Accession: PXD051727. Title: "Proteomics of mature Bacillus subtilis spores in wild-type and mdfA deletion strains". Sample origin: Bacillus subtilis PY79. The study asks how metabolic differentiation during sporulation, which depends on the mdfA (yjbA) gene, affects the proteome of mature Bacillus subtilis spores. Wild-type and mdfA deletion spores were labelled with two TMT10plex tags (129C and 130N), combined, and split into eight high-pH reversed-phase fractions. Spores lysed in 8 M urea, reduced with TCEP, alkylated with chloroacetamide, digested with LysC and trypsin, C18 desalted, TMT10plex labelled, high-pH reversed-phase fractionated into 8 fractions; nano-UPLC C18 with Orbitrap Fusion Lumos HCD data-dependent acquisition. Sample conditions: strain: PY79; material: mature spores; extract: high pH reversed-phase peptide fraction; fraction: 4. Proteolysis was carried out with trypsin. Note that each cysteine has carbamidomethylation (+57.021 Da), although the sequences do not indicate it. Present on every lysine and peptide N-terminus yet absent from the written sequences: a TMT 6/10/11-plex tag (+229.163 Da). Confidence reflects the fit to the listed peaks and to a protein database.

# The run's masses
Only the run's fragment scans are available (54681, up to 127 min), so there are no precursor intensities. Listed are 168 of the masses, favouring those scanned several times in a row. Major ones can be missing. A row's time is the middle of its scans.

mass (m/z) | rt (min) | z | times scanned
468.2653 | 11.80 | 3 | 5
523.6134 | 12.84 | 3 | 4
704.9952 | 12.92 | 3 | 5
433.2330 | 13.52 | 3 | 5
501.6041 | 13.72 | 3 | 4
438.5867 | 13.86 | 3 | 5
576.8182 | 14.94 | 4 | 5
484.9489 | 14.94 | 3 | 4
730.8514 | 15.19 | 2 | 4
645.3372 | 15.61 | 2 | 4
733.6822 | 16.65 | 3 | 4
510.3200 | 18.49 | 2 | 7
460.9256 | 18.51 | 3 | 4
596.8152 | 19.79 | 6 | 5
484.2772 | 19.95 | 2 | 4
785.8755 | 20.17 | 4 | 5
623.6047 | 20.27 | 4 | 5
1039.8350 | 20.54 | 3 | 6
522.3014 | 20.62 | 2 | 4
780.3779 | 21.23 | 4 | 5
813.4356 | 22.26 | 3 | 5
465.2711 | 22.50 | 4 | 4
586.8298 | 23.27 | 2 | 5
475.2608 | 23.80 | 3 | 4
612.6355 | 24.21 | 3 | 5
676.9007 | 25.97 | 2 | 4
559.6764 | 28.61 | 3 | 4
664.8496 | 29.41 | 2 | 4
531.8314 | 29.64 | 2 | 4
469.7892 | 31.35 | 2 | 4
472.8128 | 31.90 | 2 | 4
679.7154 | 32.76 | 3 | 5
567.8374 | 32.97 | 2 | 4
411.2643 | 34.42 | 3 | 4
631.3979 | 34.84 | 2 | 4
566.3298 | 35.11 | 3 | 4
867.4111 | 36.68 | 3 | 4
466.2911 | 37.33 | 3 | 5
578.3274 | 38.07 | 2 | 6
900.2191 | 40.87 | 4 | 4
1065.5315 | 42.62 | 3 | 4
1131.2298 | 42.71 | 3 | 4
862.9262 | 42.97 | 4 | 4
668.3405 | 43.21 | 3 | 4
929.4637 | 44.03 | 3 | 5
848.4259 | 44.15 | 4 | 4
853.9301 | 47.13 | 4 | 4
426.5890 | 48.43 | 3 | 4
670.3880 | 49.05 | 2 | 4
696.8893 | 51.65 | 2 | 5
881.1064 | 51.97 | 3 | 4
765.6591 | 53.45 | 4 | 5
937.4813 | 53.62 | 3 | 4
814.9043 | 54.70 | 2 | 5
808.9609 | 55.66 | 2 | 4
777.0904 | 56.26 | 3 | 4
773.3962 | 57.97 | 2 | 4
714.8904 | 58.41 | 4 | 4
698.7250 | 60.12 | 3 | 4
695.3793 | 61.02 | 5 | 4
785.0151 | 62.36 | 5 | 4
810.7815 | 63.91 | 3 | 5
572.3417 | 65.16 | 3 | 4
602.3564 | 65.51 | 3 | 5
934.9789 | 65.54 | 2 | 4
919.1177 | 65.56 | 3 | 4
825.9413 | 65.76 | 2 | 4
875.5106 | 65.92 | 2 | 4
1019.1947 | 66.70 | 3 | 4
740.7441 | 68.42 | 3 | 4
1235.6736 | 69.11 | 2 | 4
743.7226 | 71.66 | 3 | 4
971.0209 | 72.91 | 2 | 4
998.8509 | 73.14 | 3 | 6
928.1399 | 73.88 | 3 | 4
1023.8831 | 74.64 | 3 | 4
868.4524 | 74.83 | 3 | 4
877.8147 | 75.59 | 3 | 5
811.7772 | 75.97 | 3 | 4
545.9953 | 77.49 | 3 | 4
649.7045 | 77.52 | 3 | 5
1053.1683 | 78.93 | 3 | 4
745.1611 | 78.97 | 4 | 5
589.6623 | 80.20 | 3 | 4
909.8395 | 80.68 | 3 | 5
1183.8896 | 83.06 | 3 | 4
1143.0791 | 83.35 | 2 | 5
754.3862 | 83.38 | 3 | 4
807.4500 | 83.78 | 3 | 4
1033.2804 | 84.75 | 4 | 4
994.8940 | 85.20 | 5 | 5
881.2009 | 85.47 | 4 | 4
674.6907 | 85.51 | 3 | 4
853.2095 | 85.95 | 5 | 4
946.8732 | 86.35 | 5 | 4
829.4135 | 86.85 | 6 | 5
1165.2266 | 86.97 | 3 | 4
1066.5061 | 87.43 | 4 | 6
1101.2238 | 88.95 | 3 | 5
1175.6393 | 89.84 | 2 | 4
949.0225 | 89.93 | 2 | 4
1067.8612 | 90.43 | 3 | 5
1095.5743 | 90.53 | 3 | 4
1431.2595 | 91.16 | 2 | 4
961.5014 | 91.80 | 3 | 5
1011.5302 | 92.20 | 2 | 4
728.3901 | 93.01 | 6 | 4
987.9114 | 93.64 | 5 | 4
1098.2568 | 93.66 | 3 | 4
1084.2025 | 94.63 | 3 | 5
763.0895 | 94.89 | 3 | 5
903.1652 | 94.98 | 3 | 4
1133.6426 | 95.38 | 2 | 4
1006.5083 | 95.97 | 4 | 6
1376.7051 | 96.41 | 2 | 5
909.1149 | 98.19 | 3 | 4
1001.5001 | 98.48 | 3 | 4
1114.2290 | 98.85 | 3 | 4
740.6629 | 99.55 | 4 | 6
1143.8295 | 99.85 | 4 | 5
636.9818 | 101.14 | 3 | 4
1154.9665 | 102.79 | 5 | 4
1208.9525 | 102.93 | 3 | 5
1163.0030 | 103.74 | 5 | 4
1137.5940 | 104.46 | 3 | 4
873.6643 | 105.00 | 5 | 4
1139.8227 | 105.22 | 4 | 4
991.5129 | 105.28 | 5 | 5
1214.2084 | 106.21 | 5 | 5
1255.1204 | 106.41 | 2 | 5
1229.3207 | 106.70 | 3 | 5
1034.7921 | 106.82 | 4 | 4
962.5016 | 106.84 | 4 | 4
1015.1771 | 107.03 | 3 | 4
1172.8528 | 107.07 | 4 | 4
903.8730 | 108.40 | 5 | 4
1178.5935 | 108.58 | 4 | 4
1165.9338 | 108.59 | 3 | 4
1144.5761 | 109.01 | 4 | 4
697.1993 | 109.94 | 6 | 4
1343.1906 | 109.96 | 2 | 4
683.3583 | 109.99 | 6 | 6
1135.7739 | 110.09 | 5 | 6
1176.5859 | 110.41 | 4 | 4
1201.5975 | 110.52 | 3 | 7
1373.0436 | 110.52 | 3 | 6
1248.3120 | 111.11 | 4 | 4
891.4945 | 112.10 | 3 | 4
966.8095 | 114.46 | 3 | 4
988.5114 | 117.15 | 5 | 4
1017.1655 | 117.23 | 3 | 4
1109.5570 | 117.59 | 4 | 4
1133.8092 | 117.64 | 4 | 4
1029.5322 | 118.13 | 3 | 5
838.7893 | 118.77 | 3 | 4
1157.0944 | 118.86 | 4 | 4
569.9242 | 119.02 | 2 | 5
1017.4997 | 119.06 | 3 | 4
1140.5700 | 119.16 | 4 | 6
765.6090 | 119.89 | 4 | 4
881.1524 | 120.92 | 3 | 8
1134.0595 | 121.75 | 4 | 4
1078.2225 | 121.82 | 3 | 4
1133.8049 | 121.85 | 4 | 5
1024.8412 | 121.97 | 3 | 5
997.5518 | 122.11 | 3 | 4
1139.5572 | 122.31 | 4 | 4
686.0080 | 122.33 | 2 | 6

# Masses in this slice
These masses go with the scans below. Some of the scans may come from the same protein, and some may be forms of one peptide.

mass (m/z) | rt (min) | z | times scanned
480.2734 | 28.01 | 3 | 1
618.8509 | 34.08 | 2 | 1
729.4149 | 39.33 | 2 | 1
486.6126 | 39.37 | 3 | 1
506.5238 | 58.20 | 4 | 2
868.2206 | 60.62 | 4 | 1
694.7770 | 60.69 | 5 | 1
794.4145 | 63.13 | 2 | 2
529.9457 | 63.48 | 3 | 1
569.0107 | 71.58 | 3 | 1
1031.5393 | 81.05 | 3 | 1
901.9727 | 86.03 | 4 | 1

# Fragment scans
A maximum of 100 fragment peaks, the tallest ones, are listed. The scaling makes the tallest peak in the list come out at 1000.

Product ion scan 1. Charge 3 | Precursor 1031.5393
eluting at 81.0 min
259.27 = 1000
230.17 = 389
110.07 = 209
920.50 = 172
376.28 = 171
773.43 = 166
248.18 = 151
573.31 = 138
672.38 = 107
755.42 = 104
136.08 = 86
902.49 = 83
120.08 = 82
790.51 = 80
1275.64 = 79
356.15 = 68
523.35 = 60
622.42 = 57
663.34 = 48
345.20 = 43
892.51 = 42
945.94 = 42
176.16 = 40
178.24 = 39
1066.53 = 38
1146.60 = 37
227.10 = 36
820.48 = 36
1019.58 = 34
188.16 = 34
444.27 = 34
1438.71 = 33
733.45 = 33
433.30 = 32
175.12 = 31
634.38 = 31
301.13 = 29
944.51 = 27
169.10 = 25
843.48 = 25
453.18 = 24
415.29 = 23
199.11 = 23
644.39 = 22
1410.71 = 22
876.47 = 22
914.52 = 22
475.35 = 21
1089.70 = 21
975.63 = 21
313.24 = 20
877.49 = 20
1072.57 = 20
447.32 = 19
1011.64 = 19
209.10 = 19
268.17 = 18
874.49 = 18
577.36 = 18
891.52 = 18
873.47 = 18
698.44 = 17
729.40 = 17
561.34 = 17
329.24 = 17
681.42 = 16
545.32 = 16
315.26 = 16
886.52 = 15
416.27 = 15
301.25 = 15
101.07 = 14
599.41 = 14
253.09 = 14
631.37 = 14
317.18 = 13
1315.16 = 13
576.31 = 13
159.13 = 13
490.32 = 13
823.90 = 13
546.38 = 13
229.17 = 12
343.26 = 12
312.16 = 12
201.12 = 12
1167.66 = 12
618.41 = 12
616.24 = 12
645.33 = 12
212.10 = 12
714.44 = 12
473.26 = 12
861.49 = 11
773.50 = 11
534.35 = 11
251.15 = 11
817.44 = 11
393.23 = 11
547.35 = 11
Matches:
- GTGMSPLAQILHDNGYTVQGSDIEK picked at isotope +3 (55%)
- GTGMSPLAQILHDN[+0.9840]GYTVQGSDIEK picked at isotope +2 (25%)
Either deamidation, or the instrument picked a heavier isotope.
Marked peaks for the first candidate: Imm-Q = 101.07 | Imm-H = 110.07 | Imm-Y = 136.08 | tag ion = 230.17 | y1 = 376.28 | b4 = 576.31 | y3 = 618.41 | b5-H2O = 645.33 | b5 = 663.34 | b7 = 873.47 | y6 = 877.49 | b8 = 944.51 | b9 = 1072.57

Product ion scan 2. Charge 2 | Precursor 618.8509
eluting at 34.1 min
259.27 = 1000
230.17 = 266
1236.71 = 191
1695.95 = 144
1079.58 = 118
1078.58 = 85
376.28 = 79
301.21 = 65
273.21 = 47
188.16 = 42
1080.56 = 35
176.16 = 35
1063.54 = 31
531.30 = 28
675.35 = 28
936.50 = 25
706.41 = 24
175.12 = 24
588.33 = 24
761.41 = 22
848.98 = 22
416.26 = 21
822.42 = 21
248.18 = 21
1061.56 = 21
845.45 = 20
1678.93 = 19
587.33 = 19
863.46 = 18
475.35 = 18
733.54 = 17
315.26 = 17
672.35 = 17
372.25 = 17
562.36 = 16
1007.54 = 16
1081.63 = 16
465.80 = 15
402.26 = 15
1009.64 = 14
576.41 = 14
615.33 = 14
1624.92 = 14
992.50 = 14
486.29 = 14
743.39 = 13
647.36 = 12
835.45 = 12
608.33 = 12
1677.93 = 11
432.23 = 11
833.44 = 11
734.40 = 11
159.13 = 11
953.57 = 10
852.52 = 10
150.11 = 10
Matches:
- ATEGSWK (90%)
Marked peaks: tag ion = 230.17 | a1 = 273.21 | b1 = 301.21 | y1 = 376.28 | b2 = 402.26 | b3 = 531.30 | y2 = 562.36 | b4 = 588.33 | a5 = 647.36 | b5 = 675.35 | y4 = 706.41 | y5 = 835.45 | y6 = 936.50 | parent = 1236.71
Apparently also in the isolation window: AANEGATFEKK [z=3] - b2 = 372.25 | b3 = 486.29 | b4 = 615.33 | b5 = 672.35 | y2 = 733.54 | b6 = 743.39 | y4 = 1009.64

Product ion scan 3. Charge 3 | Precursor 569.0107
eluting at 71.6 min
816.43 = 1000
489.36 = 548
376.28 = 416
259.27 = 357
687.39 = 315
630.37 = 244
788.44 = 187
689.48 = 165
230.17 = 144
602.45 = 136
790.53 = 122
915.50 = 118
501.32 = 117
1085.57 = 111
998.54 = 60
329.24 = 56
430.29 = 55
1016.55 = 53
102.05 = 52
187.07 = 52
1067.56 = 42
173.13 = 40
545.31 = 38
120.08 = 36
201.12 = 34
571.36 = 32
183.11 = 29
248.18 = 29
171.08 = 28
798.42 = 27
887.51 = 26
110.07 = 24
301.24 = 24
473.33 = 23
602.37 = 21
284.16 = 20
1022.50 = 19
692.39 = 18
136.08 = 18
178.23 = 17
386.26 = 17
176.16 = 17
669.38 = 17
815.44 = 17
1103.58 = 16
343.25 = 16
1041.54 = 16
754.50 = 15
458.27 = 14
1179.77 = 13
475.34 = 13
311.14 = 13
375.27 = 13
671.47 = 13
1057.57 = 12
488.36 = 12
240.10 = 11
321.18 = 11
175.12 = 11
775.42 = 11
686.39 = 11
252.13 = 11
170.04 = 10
Matches:
- VTAEGEVTSLLK (99%)
Marked peaks: Imm-E = 102.05 | int(VT-CO) = 173.13 | int(VT-H2O) = 183.11 | int(EG) = 187.07 | int(VT) = 201.12 | tag ion = 230.17 | a1 = 301.24 | b1 = 329.24 | y1 = 376.28 | b2 = 430.29 | a3 = 473.33 | y2 = 489.36 | b3 = 501.32 | a4 = 602.37 | y3 = 602.45 | b4 = 630.37 | b5-H2O = 669.38 | y4-H2O = 671.47 | b5 = 687.39 | y4 = 689.48 | a6 = 788.44 | y5 = 790.53 | b6-H2O = 798.42 | b6 = 816.43 | a7 = 887.51 | b7 = 915.50 | b8-H2O = 998.54 | b8 = 1016.55 | b9-H2O = 1085.57 | b9 = 1103.58

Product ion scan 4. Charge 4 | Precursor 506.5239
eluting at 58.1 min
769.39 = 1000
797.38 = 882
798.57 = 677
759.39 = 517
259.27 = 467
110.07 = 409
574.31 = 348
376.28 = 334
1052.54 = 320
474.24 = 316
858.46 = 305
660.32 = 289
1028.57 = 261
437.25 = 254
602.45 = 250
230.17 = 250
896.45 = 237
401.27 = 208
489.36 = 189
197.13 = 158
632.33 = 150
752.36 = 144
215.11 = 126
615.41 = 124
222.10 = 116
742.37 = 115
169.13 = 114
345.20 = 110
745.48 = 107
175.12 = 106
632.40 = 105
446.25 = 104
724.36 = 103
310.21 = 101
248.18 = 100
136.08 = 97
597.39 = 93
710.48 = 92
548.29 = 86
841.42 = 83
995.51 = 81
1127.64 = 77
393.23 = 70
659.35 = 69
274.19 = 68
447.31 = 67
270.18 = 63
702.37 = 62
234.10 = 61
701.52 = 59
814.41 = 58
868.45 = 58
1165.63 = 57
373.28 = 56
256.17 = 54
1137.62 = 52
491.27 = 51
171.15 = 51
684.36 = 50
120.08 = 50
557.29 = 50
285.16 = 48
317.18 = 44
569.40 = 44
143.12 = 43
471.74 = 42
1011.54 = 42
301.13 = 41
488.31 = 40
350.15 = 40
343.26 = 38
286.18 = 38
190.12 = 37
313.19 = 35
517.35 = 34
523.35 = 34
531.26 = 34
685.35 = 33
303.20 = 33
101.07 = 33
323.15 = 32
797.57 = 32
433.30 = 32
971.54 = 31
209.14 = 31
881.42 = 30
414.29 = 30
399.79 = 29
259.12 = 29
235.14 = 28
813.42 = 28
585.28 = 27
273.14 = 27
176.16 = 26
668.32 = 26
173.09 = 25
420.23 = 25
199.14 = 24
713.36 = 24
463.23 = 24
Matches:
- DEWHVVGLVGQHYVR (99%)
Marked peaks: Imm-Q = 101.07 | Imm-H = 110.07 | Imm-Y = 136.08 | int(VV-CO) = 171.15 | y1 = 175.12 | int(VV) = 199.14 | tag ion = 230.17 | int(VVG) = 256.17 | int(VGL) = 270.18 | int(HY-CO) = 273.14 | y2 = 274.19 | int(VGQ) = 285.16 | int(HY) = 301.13 | int(GQH) = 323.15 | b1 = 345.20 | y3-NH3 = 420.23 | y3 = 437.25 | a2 = 446.25 | b2 = 474.24 | y4-NH3 = 557.29 | y4 = 574.31 | a3 = 632.33 | b3 = 660.32 | y5-NH3 = 685.35 | y5 = 702.37 | y6-NH3 = 742.37 | y6 = 759.39 | a4 = 769.39 | b4 = 797.38 | y7 = 858.46 | a5 = 868.45 | b5 = 896.45 | y8 = 971.54 | b6 = 995.51 | y9-NH3 = 1011.54 | y9 = 1028.57 | b7 = 1052.54 | y10 = 1127.64 | a8 = 1137.62 | b8 = 1165.63

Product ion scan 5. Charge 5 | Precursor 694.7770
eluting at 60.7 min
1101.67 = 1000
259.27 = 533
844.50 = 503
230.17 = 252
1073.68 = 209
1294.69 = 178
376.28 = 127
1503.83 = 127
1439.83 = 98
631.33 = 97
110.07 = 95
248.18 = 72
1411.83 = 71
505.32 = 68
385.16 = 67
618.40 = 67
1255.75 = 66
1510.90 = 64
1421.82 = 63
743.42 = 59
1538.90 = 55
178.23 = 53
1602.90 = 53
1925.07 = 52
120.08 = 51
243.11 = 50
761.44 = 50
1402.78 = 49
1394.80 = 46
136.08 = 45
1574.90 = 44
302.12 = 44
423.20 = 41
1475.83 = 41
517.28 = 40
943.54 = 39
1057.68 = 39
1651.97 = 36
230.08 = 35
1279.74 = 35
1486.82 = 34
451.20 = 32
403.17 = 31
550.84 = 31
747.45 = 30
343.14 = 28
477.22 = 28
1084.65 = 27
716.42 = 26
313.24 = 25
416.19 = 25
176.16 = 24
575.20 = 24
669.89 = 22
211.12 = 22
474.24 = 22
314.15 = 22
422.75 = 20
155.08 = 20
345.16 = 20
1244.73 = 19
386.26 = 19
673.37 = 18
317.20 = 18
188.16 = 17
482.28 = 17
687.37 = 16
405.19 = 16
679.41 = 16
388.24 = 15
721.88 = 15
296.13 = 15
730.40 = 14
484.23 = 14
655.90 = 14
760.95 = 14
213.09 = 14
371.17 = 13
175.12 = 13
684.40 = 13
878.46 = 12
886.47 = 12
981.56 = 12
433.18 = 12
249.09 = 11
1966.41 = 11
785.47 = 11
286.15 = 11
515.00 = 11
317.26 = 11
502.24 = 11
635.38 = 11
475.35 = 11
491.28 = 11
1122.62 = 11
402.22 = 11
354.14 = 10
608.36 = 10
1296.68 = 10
Matches:
- SAENIKPGM[+15.9949]TVIAGNAFPDTHPEIEK (98%)
Marked peaks: Imm-H = 110.07 | Imm-F = 120.08 | int(PG) = 155.08 | int(PD) = 213.09 | tag ion = 230.17 | int(AGN) = 243.11 | int(M[+15.9949]T) = 249.09 | int(PGM[+15.9949]) = 302.12 | int(AGNA) = 314.15 | b1 = 317.20 | int(DTH) = 354.14 | y1 = 376.28 | b2 = 388.24 | int(PGM[+15.9949]T) = 403.17 | y5 2+ = 422.75 | int(PDTH) = 451.20 | y6-H2O 2+ = 482.28 | y6 2+ = 491.28 | int(PGM[+15.9949]TV) = 502.24 | y2 = 505.32 | b3 = 517.28 | y3 = 618.40 | b4 = 631.33 | b10-H2O 2+ = 743.42 | y4 = 747.45 | y5 = 844.50 | y6 = 981.56 | a6 = 1073.68 | b6-NH3 = 1084.65 | b6 = 1101.67 | b8 = 1255.75 | y9 = 1294.69 | b9 = 1402.78 | b10-CH4SO = 1439.83 | a10 = 1475.83 | b10 = 1503.83 | b11-CH4SO = 1538.90 | a11 = 1574.90 | b11 = 1602.90

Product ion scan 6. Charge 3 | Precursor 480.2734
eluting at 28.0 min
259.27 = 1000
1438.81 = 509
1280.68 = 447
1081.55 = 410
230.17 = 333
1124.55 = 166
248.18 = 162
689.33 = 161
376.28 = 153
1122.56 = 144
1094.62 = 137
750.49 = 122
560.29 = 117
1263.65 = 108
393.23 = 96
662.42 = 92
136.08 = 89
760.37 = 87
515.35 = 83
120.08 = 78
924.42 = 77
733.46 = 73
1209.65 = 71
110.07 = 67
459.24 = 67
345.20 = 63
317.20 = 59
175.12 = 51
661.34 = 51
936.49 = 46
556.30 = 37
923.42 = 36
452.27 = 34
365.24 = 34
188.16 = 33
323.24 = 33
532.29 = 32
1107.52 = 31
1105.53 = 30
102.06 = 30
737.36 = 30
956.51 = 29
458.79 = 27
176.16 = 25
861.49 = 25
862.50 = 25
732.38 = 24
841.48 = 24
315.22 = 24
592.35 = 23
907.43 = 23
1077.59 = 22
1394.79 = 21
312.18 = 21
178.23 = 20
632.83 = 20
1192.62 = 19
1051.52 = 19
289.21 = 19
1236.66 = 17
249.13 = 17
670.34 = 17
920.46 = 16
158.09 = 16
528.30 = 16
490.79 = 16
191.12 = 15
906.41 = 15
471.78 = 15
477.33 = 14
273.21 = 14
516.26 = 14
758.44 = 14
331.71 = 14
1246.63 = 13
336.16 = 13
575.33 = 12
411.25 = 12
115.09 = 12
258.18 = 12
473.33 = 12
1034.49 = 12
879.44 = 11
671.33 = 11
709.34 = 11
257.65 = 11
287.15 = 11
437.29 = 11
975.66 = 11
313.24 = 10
Matches:
- DNTEAFRK (99%)
Marked peaks: Imm-E = 102.06 | Imm-F = 120.08 | tag ion = 230.17 | y2-NH3 2+ = 258.18 | a1 = 317.20 | y3-NH3 2+ = 331.71 | b1 = 345.20 | y1 = 376.28 | b2 = 459.24 | y6 2+ = 490.79 | y2-NH3 = 515.35 | a3 = 532.29 | b3 = 560.29 | a4 = 661.34 | y3-NH3 = 662.42 | b4 = 689.33 | a5 = 732.38 | y4-NH3 = 733.46 | y4 = 750.49 | b5 = 760.37 | y5-NH3 = 862.50 | a6 = 879.44 | b6 = 907.43 | y7-NH3 = 1077.59 | y7 = 1094.62 | parent = 1438.81

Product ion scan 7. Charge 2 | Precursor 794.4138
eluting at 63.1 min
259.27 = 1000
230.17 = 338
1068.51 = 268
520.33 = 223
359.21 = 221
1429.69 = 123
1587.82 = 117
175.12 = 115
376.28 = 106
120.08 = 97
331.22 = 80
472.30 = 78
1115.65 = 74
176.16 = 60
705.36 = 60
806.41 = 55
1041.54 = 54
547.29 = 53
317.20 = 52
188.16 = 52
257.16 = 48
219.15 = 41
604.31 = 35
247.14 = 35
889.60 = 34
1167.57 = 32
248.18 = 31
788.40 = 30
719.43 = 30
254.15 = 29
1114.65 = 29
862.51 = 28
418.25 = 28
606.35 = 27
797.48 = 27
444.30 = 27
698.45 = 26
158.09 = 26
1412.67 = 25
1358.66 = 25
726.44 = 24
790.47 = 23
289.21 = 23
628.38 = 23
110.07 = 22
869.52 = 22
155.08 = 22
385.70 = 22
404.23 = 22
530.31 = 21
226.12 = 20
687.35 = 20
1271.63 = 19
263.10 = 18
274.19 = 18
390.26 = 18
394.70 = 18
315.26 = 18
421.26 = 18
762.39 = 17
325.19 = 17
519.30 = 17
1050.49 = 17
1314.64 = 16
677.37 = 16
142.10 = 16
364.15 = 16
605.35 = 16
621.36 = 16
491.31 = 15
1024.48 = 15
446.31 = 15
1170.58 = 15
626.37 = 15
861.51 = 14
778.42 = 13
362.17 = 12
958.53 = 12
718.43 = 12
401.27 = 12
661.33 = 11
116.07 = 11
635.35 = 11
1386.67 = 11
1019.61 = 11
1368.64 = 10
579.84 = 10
Matches:
- STEGTTFDVFVR (99%)
Marked peaks: Imm-F = 120.08 | y1-NH3 = 158.09 | y1 = 175.12 | tag ion = 230.17 | y2-NH3 = 257.16 | y2 = 274.19 | a1 = 289.21 | b1 = 317.20 | int(FDV) = 362.17 | int(TFD) = 364.15 | a2 = 390.26 | y3-NH3 = 404.23 | b2 = 418.25 | y3 = 421.26 | a3 = 519.30 | y4 = 520.33 | b3 = 547.29 | b4 = 604.31 | y5 = 635.35 | a5 = 677.37 | b5-H2O = 687.35 | b5 = 705.36 | a6 = 778.42 | b6-H2O = 788.40 | b6 = 806.41 | y9 = 1041.54 | b8-H2O = 1050.49 | b8 = 1068.51 | b9 = 1167.57 | y10 = 1170.58 | y11 = 1271.63 | b10 = 1314.64 | parent = 1587.82

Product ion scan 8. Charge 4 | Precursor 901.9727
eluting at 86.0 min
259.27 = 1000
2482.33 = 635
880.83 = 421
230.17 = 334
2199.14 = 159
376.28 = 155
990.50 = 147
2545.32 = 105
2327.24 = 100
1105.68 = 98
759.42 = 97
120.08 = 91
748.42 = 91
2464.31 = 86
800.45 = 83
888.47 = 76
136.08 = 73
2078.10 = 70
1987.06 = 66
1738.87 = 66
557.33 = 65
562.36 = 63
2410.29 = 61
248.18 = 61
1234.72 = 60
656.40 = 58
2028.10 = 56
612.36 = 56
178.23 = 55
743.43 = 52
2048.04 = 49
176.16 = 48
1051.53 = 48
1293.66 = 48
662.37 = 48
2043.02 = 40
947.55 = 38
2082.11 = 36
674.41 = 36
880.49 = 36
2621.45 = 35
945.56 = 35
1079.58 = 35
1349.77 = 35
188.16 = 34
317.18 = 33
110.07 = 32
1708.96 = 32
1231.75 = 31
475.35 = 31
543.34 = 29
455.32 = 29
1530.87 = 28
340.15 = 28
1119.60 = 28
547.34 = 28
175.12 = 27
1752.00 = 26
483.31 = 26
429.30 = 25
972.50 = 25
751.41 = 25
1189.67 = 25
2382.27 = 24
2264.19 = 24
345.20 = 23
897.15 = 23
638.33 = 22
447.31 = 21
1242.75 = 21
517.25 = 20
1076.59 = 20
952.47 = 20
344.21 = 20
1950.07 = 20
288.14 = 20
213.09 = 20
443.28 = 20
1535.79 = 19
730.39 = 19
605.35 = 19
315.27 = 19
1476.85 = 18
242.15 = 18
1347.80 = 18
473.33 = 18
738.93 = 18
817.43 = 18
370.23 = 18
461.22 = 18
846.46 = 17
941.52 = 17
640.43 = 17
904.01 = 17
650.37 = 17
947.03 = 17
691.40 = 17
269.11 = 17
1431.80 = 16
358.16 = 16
Matches:
- NVNVSGFTAIGDPDYDYKENPVVALQYR picked at isotope +2 (90%)
Marked peaks: Imm-F = 120.08 | Imm-Y = 136.08 | y1 = 175.12 | tag ion = 230.17 | y5-NH3 2+ = 317.18 | b1 = 344.21 | b2 = 443.28 | b3 = 557.33 | y5 = 650.37 | b4 = 656.40 | b5 = 743.43 | b6 = 800.45 | y8 = 945.56 | b9 = 1119.60 | y12 = 1708.96 | y14 = 1987.06 | y16 = 2199.14

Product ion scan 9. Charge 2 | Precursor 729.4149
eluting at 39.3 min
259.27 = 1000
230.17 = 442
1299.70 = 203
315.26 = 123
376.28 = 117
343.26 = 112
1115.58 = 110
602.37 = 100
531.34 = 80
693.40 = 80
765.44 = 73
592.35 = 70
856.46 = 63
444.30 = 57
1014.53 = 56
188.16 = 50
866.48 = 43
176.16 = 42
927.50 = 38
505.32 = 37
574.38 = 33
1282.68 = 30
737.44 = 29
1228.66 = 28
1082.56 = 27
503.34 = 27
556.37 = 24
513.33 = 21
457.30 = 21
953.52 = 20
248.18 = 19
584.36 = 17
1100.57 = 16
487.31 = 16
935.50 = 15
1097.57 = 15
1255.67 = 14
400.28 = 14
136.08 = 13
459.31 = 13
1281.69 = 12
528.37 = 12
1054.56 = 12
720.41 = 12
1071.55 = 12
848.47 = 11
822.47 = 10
Matches:
- ITSAYTSEK (99%)
Marked peaks: Imm-Y = 136.08 | tag ion = 230.17 | a1 = 315.26 | b1 = 343.26 | y1 = 376.28 | b2 = 444.30 | y2-H2O = 487.31 | a3 = 503.34 | y2 = 505.32 | b3-H2O = 513.33 | b3 = 531.34 | a4 = 574.38 | b4-H2O = 584.36 | y3 = 592.35 | b4 = 602.37 | y4 = 693.40 | parent-H2O 2+ = 720.41 | a5 = 737.44 | b5 = 765.44 | b6-H2O = 848.47 | y5 = 856.46 | b6 = 866.48 | y6 = 927.50 | b7-H2O = 935.50 | b7 = 953.52 | y7 = 1014.53 | a8 = 1054.56 | b8 = 1082.56 | y8-H2O = 1097.57 | y8 = 1115.58

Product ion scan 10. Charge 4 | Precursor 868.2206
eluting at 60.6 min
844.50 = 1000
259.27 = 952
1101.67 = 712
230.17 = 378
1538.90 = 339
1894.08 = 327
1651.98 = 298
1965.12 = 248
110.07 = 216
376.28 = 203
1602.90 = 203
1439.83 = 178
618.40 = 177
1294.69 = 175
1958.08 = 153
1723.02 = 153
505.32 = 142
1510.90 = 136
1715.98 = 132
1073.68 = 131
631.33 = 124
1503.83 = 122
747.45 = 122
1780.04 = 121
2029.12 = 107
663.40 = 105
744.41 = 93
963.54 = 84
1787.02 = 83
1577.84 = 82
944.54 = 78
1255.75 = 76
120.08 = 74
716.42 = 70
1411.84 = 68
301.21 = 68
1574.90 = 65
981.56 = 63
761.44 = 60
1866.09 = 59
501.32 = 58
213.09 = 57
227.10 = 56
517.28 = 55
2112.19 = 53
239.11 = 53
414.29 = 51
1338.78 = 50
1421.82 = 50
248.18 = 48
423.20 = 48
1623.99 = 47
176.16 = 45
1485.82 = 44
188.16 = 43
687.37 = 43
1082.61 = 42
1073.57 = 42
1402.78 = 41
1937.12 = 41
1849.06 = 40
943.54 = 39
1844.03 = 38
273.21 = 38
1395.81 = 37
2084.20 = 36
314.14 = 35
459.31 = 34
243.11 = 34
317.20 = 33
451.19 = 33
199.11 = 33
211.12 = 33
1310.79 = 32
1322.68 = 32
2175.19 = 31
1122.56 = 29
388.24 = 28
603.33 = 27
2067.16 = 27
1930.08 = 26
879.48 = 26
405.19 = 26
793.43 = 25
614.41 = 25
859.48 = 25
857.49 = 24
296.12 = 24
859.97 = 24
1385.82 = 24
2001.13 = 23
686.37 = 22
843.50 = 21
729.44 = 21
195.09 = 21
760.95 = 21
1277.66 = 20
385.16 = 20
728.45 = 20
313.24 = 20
The same neutral mass as scan 5, in a different charge state and at about the same time. Recurring here: scan 5's b11, y1, y2, y3, y4, y5, y6 and y9.
Matches:
- SAENIKPGM[+15.9949]TVIAGNAFPDTHPEIEK (98%)
Marked peaks: Imm-H = 110.07 | Imm-F = 120.08 | int(PE-CO) = 199.11 | int(TH-CO) = 211.12 | int(PD) = 213.09 | int(PE) = 227.10 | tag ion = 230.17 | int(TH) = 239.11 | int(AGN) = 243.11 | int(PDT-H2O) = 296.12 | int(PDT) = 314.14 | b1 = 317.20 | y1 = 376.28 | b2 = 388.24 | int(PDTH) = 451.19 | y2 = 505.32 | b3 = 517.28 | a4 = 603.33 | y3 = 618.40 | b4 = 631.33 | a5 = 716.42 | y4-H2O = 729.44 | b5 = 744.41 | y4 = 747.45 | b11-NH3 2+ = 793.43 | y5 = 844.50 | y6-H2O = 963.54 | y6 = 981.56 | a6 = 1073.68 | y7 = 1082.61 | b6 = 1101.67 | b8 = 1255.75 | y9-NH3 = 1277.66 | y9 = 1294.69 | b9-CH4SO = 1338.78 | b9 = 1402.78 | b10-CH4SO = 1439.83 | b10-H2O = 1485.82 | b10 = 1503.83 | b11-CH4SO = 1538.90 | a11 = 1574.90 | b11 = 1602.90 | b12-CH4SO = 1651.98 | b12 = 1715.98 | b13-CH4SO = 1723.02 | b14-CH4SO = 1780.04 | b13 = 1787.02 | b14 = 1844.03 | b15-CH4SO = 1894.08 | a15 = 1930.08 | b15 = 1958.08 | b16-CH4SO = 1965.12 | a16 = 2001.13 | b16 = 2029.12 | b17-CH4SO = 2112.19

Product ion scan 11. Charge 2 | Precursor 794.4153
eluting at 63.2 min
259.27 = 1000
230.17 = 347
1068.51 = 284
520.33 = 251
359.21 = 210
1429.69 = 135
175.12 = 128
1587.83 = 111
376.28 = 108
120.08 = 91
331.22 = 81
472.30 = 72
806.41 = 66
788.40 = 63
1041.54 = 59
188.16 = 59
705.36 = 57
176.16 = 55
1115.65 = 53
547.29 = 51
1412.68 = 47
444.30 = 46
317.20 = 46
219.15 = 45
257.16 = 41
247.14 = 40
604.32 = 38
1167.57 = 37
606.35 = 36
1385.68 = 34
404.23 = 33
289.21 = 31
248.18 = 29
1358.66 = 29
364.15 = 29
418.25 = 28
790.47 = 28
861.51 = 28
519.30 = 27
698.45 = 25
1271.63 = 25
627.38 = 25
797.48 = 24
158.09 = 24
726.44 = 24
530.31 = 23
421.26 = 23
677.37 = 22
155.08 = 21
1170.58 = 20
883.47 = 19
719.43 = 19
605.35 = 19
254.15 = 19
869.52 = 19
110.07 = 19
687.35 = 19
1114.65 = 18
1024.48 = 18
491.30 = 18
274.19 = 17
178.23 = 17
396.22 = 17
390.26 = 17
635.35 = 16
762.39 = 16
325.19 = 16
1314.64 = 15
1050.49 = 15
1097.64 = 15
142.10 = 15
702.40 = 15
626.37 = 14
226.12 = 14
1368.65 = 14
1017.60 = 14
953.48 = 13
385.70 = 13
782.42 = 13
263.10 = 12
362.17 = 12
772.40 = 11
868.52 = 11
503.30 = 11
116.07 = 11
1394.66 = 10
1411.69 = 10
Same precursor as scan 7 and at about the same time. The peaks in common include that scan's y1, y2, y3, y4, y5, y9, y10 and y11.
Matches:
- STEGTTFDVFVR (99%)
Marked peaks: Imm-F = 120.08 | y1-NH3 = 158.09 | y1 = 175.12 | tag ion = 230.17 | y2-NH3 = 257.16 | y2 = 274.19 | a1 = 289.21 | b1 = 317.20 | int(FDV) = 362.17 | int(TFD) = 364.15 | a2 = 390.26 | y3-NH3 = 404.23 | b2 = 418.25 | y3 = 421.26 | y4-NH3 = 503.30 | a3 = 519.30 | y4 = 520.33 | b3 = 547.29 | b4 = 604.32 | y5 = 635.35 | a5 = 677.37 | b5-H2O = 687.35 | b5 = 705.36 | y6 = 782.42 | b6-H2O = 788.40 | b6 = 806.41 | y7 = 883.47 | b7 = 953.48 | y9 = 1041.54 | b8-H2O = 1050.49 | b8 = 1068.51 | b9 = 1167.57 | y10 = 1170.58 | y11 = 1271.63 | b10 = 1314.64 | parent = 1587.83

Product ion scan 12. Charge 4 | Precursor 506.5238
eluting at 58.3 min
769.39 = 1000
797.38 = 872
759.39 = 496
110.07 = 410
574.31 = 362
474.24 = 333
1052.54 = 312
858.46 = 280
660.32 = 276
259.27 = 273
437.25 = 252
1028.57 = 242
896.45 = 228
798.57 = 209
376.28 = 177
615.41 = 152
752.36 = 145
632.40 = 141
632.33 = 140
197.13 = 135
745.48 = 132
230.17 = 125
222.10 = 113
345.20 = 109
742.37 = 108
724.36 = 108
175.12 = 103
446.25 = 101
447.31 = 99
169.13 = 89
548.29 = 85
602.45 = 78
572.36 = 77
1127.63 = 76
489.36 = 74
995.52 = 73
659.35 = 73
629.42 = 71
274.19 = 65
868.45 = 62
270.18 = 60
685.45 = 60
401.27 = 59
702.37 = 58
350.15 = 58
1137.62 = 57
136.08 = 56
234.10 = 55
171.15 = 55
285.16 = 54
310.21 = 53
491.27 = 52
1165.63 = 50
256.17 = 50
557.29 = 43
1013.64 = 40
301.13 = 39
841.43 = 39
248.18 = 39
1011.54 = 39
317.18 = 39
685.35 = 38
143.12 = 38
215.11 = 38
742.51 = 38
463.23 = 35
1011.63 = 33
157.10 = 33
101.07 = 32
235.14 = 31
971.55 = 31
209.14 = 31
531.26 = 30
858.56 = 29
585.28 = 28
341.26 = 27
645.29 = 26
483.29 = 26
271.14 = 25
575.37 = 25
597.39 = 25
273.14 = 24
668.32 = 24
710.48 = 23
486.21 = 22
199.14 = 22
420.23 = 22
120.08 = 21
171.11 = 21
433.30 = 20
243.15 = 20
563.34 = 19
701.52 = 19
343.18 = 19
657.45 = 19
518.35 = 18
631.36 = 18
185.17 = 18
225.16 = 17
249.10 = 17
The same precursor as scan 4 and at about the same time. Recurring here: scan 4's y3, y4, y5, y6, y7, y8, y9 and y10.
Matches:
- DEWHVVGLVGQHYVR (99%)
Marked peaks: Imm-Q = 101.07 | Imm-H = 110.07 | Imm-Y = 136.08 | int(GL-CO) = 143.12 | int(VG) = 157.10 | int(GL) = 171.11 | int(VV-CO) = 171.15 | y1 = 175.12 | int(VV) = 199.14 | tag ion = 230.17 | int(VVG) = 256.17 | int(VGL) = 270.18 | int(HY-CO) = 273.14 | y2 = 274.19 | int(VGQ) = 285.16 | int(HY) = 301.13 | y5-NH3 2+ = 343.18 | b1 = 345.20 | y3-NH3 = 420.23 | y3 = 437.25 | a2 = 446.25 | b2 = 474.24 | int(GQHY) = 486.21 | y4-NH3 = 557.29 | y4 = 574.31 | a3 = 632.33 | b3 = 660.32 | y5-NH3 = 685.35 | y5 = 702.37 | y6-NH3 = 742.37 | y6 = 759.39 | a4 = 769.39 | b4 = 797.38 | y7-NH3 = 841.43 | y7 = 858.46 | a5 = 868.45 | b5 = 896.45 | y8 = 971.55 | b6 = 995.52 | y9-NH3 = 1011.54 | y9 = 1028.57 | b7 = 1052.54 | y10 = 1127.63 | a8 = 1137.62 | b8 = 1165.63

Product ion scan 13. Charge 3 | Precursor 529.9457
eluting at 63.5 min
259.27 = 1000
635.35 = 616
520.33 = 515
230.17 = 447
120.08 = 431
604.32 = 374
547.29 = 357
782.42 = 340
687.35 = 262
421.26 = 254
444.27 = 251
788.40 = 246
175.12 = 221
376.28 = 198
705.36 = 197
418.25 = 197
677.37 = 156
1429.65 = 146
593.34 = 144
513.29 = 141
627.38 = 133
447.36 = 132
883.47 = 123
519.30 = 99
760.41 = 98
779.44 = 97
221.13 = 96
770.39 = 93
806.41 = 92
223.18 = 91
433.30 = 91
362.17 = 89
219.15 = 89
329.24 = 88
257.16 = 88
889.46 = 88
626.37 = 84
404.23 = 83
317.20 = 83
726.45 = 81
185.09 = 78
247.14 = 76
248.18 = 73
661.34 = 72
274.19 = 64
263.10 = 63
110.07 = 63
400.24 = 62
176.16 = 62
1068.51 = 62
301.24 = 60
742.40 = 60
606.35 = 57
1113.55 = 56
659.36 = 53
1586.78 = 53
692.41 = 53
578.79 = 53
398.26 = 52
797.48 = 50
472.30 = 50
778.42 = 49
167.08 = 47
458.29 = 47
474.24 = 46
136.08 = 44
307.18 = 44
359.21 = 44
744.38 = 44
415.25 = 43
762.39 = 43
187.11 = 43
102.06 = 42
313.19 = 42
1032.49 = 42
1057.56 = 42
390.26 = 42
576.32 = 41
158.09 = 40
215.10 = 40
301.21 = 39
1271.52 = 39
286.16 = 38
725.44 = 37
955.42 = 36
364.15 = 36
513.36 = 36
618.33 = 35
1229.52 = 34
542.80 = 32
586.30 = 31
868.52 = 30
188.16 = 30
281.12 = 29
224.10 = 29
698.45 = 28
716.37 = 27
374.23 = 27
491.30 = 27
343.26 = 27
The same neutral mass as scan 11, at another charge and at about the same time. Recurring here: scan 11's b8, y1, y2, y3, y4, y5, y6 and y7.
Matches:
- STEGTTFDVFVR (99%)
Marked peaks: Imm-E = 102.06 | Imm-F = 120.08 | y1-NH3 = 158.09 | y1 = 175.12 | int(DV-CO) = 187.11 | int(DV) = 215.10 | int(VF-CO) = 219.15 | tag ion = 230.17 | int(VF) = 247.14 | y2-NH3 = 257.16 | int(FD) = 263.10 | y2 = 274.19 | b1 = 317.20 | int(FDV) = 362.17 | int(TFD) = 364.15 | a2 = 390.26 | b2-H2O = 400.24 | y3-NH3 = 404.23 | b2 = 418.25 | y3 = 421.26 | a3 = 519.30 | y4 = 520.33 | b3 = 547.29 | a4 = 576.32 | b4-H2O = 586.30 | b4 = 604.32 | y5-NH3 = 618.33 | y5 = 635.35 | a5 = 677.37 | b5-H2O = 687.35 | b5 = 705.36 | a6 = 778.42 | y6 = 782.42 | b6-H2O = 788.40 | b6 = 806.41 | y7 = 883.47 | b8 = 1068.51

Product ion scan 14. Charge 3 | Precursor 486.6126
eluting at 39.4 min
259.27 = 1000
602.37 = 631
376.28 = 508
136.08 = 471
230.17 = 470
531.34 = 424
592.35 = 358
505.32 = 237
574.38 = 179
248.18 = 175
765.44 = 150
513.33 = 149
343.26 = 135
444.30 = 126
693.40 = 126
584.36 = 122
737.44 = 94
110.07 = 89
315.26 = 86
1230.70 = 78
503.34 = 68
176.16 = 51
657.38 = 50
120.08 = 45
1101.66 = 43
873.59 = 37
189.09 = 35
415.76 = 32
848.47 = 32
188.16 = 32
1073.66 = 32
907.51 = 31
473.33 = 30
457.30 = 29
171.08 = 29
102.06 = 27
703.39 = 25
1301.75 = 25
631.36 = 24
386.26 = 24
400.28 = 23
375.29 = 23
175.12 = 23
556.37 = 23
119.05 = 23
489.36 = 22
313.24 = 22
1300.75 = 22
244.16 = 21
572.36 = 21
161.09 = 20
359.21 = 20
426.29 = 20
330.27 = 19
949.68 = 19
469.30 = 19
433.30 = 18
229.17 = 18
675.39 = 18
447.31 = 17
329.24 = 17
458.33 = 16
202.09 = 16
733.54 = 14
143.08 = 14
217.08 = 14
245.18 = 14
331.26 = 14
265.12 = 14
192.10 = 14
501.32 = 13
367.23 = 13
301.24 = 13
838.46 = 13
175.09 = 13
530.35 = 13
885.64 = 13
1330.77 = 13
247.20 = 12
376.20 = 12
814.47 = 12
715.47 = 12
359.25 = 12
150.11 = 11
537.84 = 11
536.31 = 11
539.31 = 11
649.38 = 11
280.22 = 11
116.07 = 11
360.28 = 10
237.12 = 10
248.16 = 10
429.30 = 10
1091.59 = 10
The same neutral mass as scan 9, at another charge and at about the same time. The peaks in common include that scan's b2, b3, b4, b5, y1, y2, y3 and y4.
Matches:
- ITSAYTSEK (99%)
Marked peaks: Imm-E = 102.06 | Imm-Y = 136.08 | int(TS-CO) = 161.09 | int(TS-H2O) = 171.08 | int(TS) = 189.09 | int(SE) = 217.08 | tag ion = 230.17 | int(YT-CO) = 237.12 | y2-H2O 2+ = 244.16 | int(YT) = 265.12 | a1 = 315.26 | b1 = 343.26 | y1-NH3 = 359.25 | y1 = 376.28 | b2-H2O = 426.29 | b2 = 444.30 | a3 = 503.34 | y2 = 505.32 | b3-H2O = 513.33 | b3 = 531.34 | a4 = 574.38 | b4-H2O = 584.36 | y3 = 592.35 | b4 = 602.37 | y4-H2O = 675.39 | y4 = 693.40 | a5 = 737.44 | b5 = 765.44 | y5-H2O = 838.46 | b6-H2O = 848.47

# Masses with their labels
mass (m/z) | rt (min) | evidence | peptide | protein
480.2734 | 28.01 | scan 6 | DNTEAFRK | yobO
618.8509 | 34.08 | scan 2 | ATEGSWK | yobO
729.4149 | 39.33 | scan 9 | ITSAYTSEK | yobO
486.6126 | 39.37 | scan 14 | ITSAYTSEK | yobO
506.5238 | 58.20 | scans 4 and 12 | DEWHVVGLVGQHYVR | yobO
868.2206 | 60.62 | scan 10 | SAENIKPGM[+15.9949]TVIAGNAFPDTHPEIEK | murC
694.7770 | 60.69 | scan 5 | SAENIKPGM[+15.9949]TVIAGNAFPDTHPEIEK | murC
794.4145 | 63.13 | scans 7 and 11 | STEGTTFDVFVR | murC
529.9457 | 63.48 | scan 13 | STEGTTFDVFVR | murC
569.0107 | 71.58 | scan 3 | VTAEGEVTSLLK | yobO
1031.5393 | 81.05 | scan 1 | GTGMSPLAQILHDNGYTVQGSDIEK picked at isotope +3 (uncertain) | murC
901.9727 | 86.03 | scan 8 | NVNVSGFTAIGDPDYDYKENPVVALQYR picked at isotope +2 | yobO

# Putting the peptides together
- Scans 1, 5, 7, 10, 11 and 13: 3 peptides of UDP-N-acetylmuramate--L-alanine ligase (murC, P40778). These scans cover residues 11-35, 54-79 and 237-248 of its 432 residues.
- Scans 2, 3, 4, 6, 8, 9, 12 and 14: 6 peptides of Putative phage-related protein YobO (yobO, O34433). These scans cover residues 53-64, 95-102, 391-418, 743-757, 778-784 and 788-796 of its 806 residues.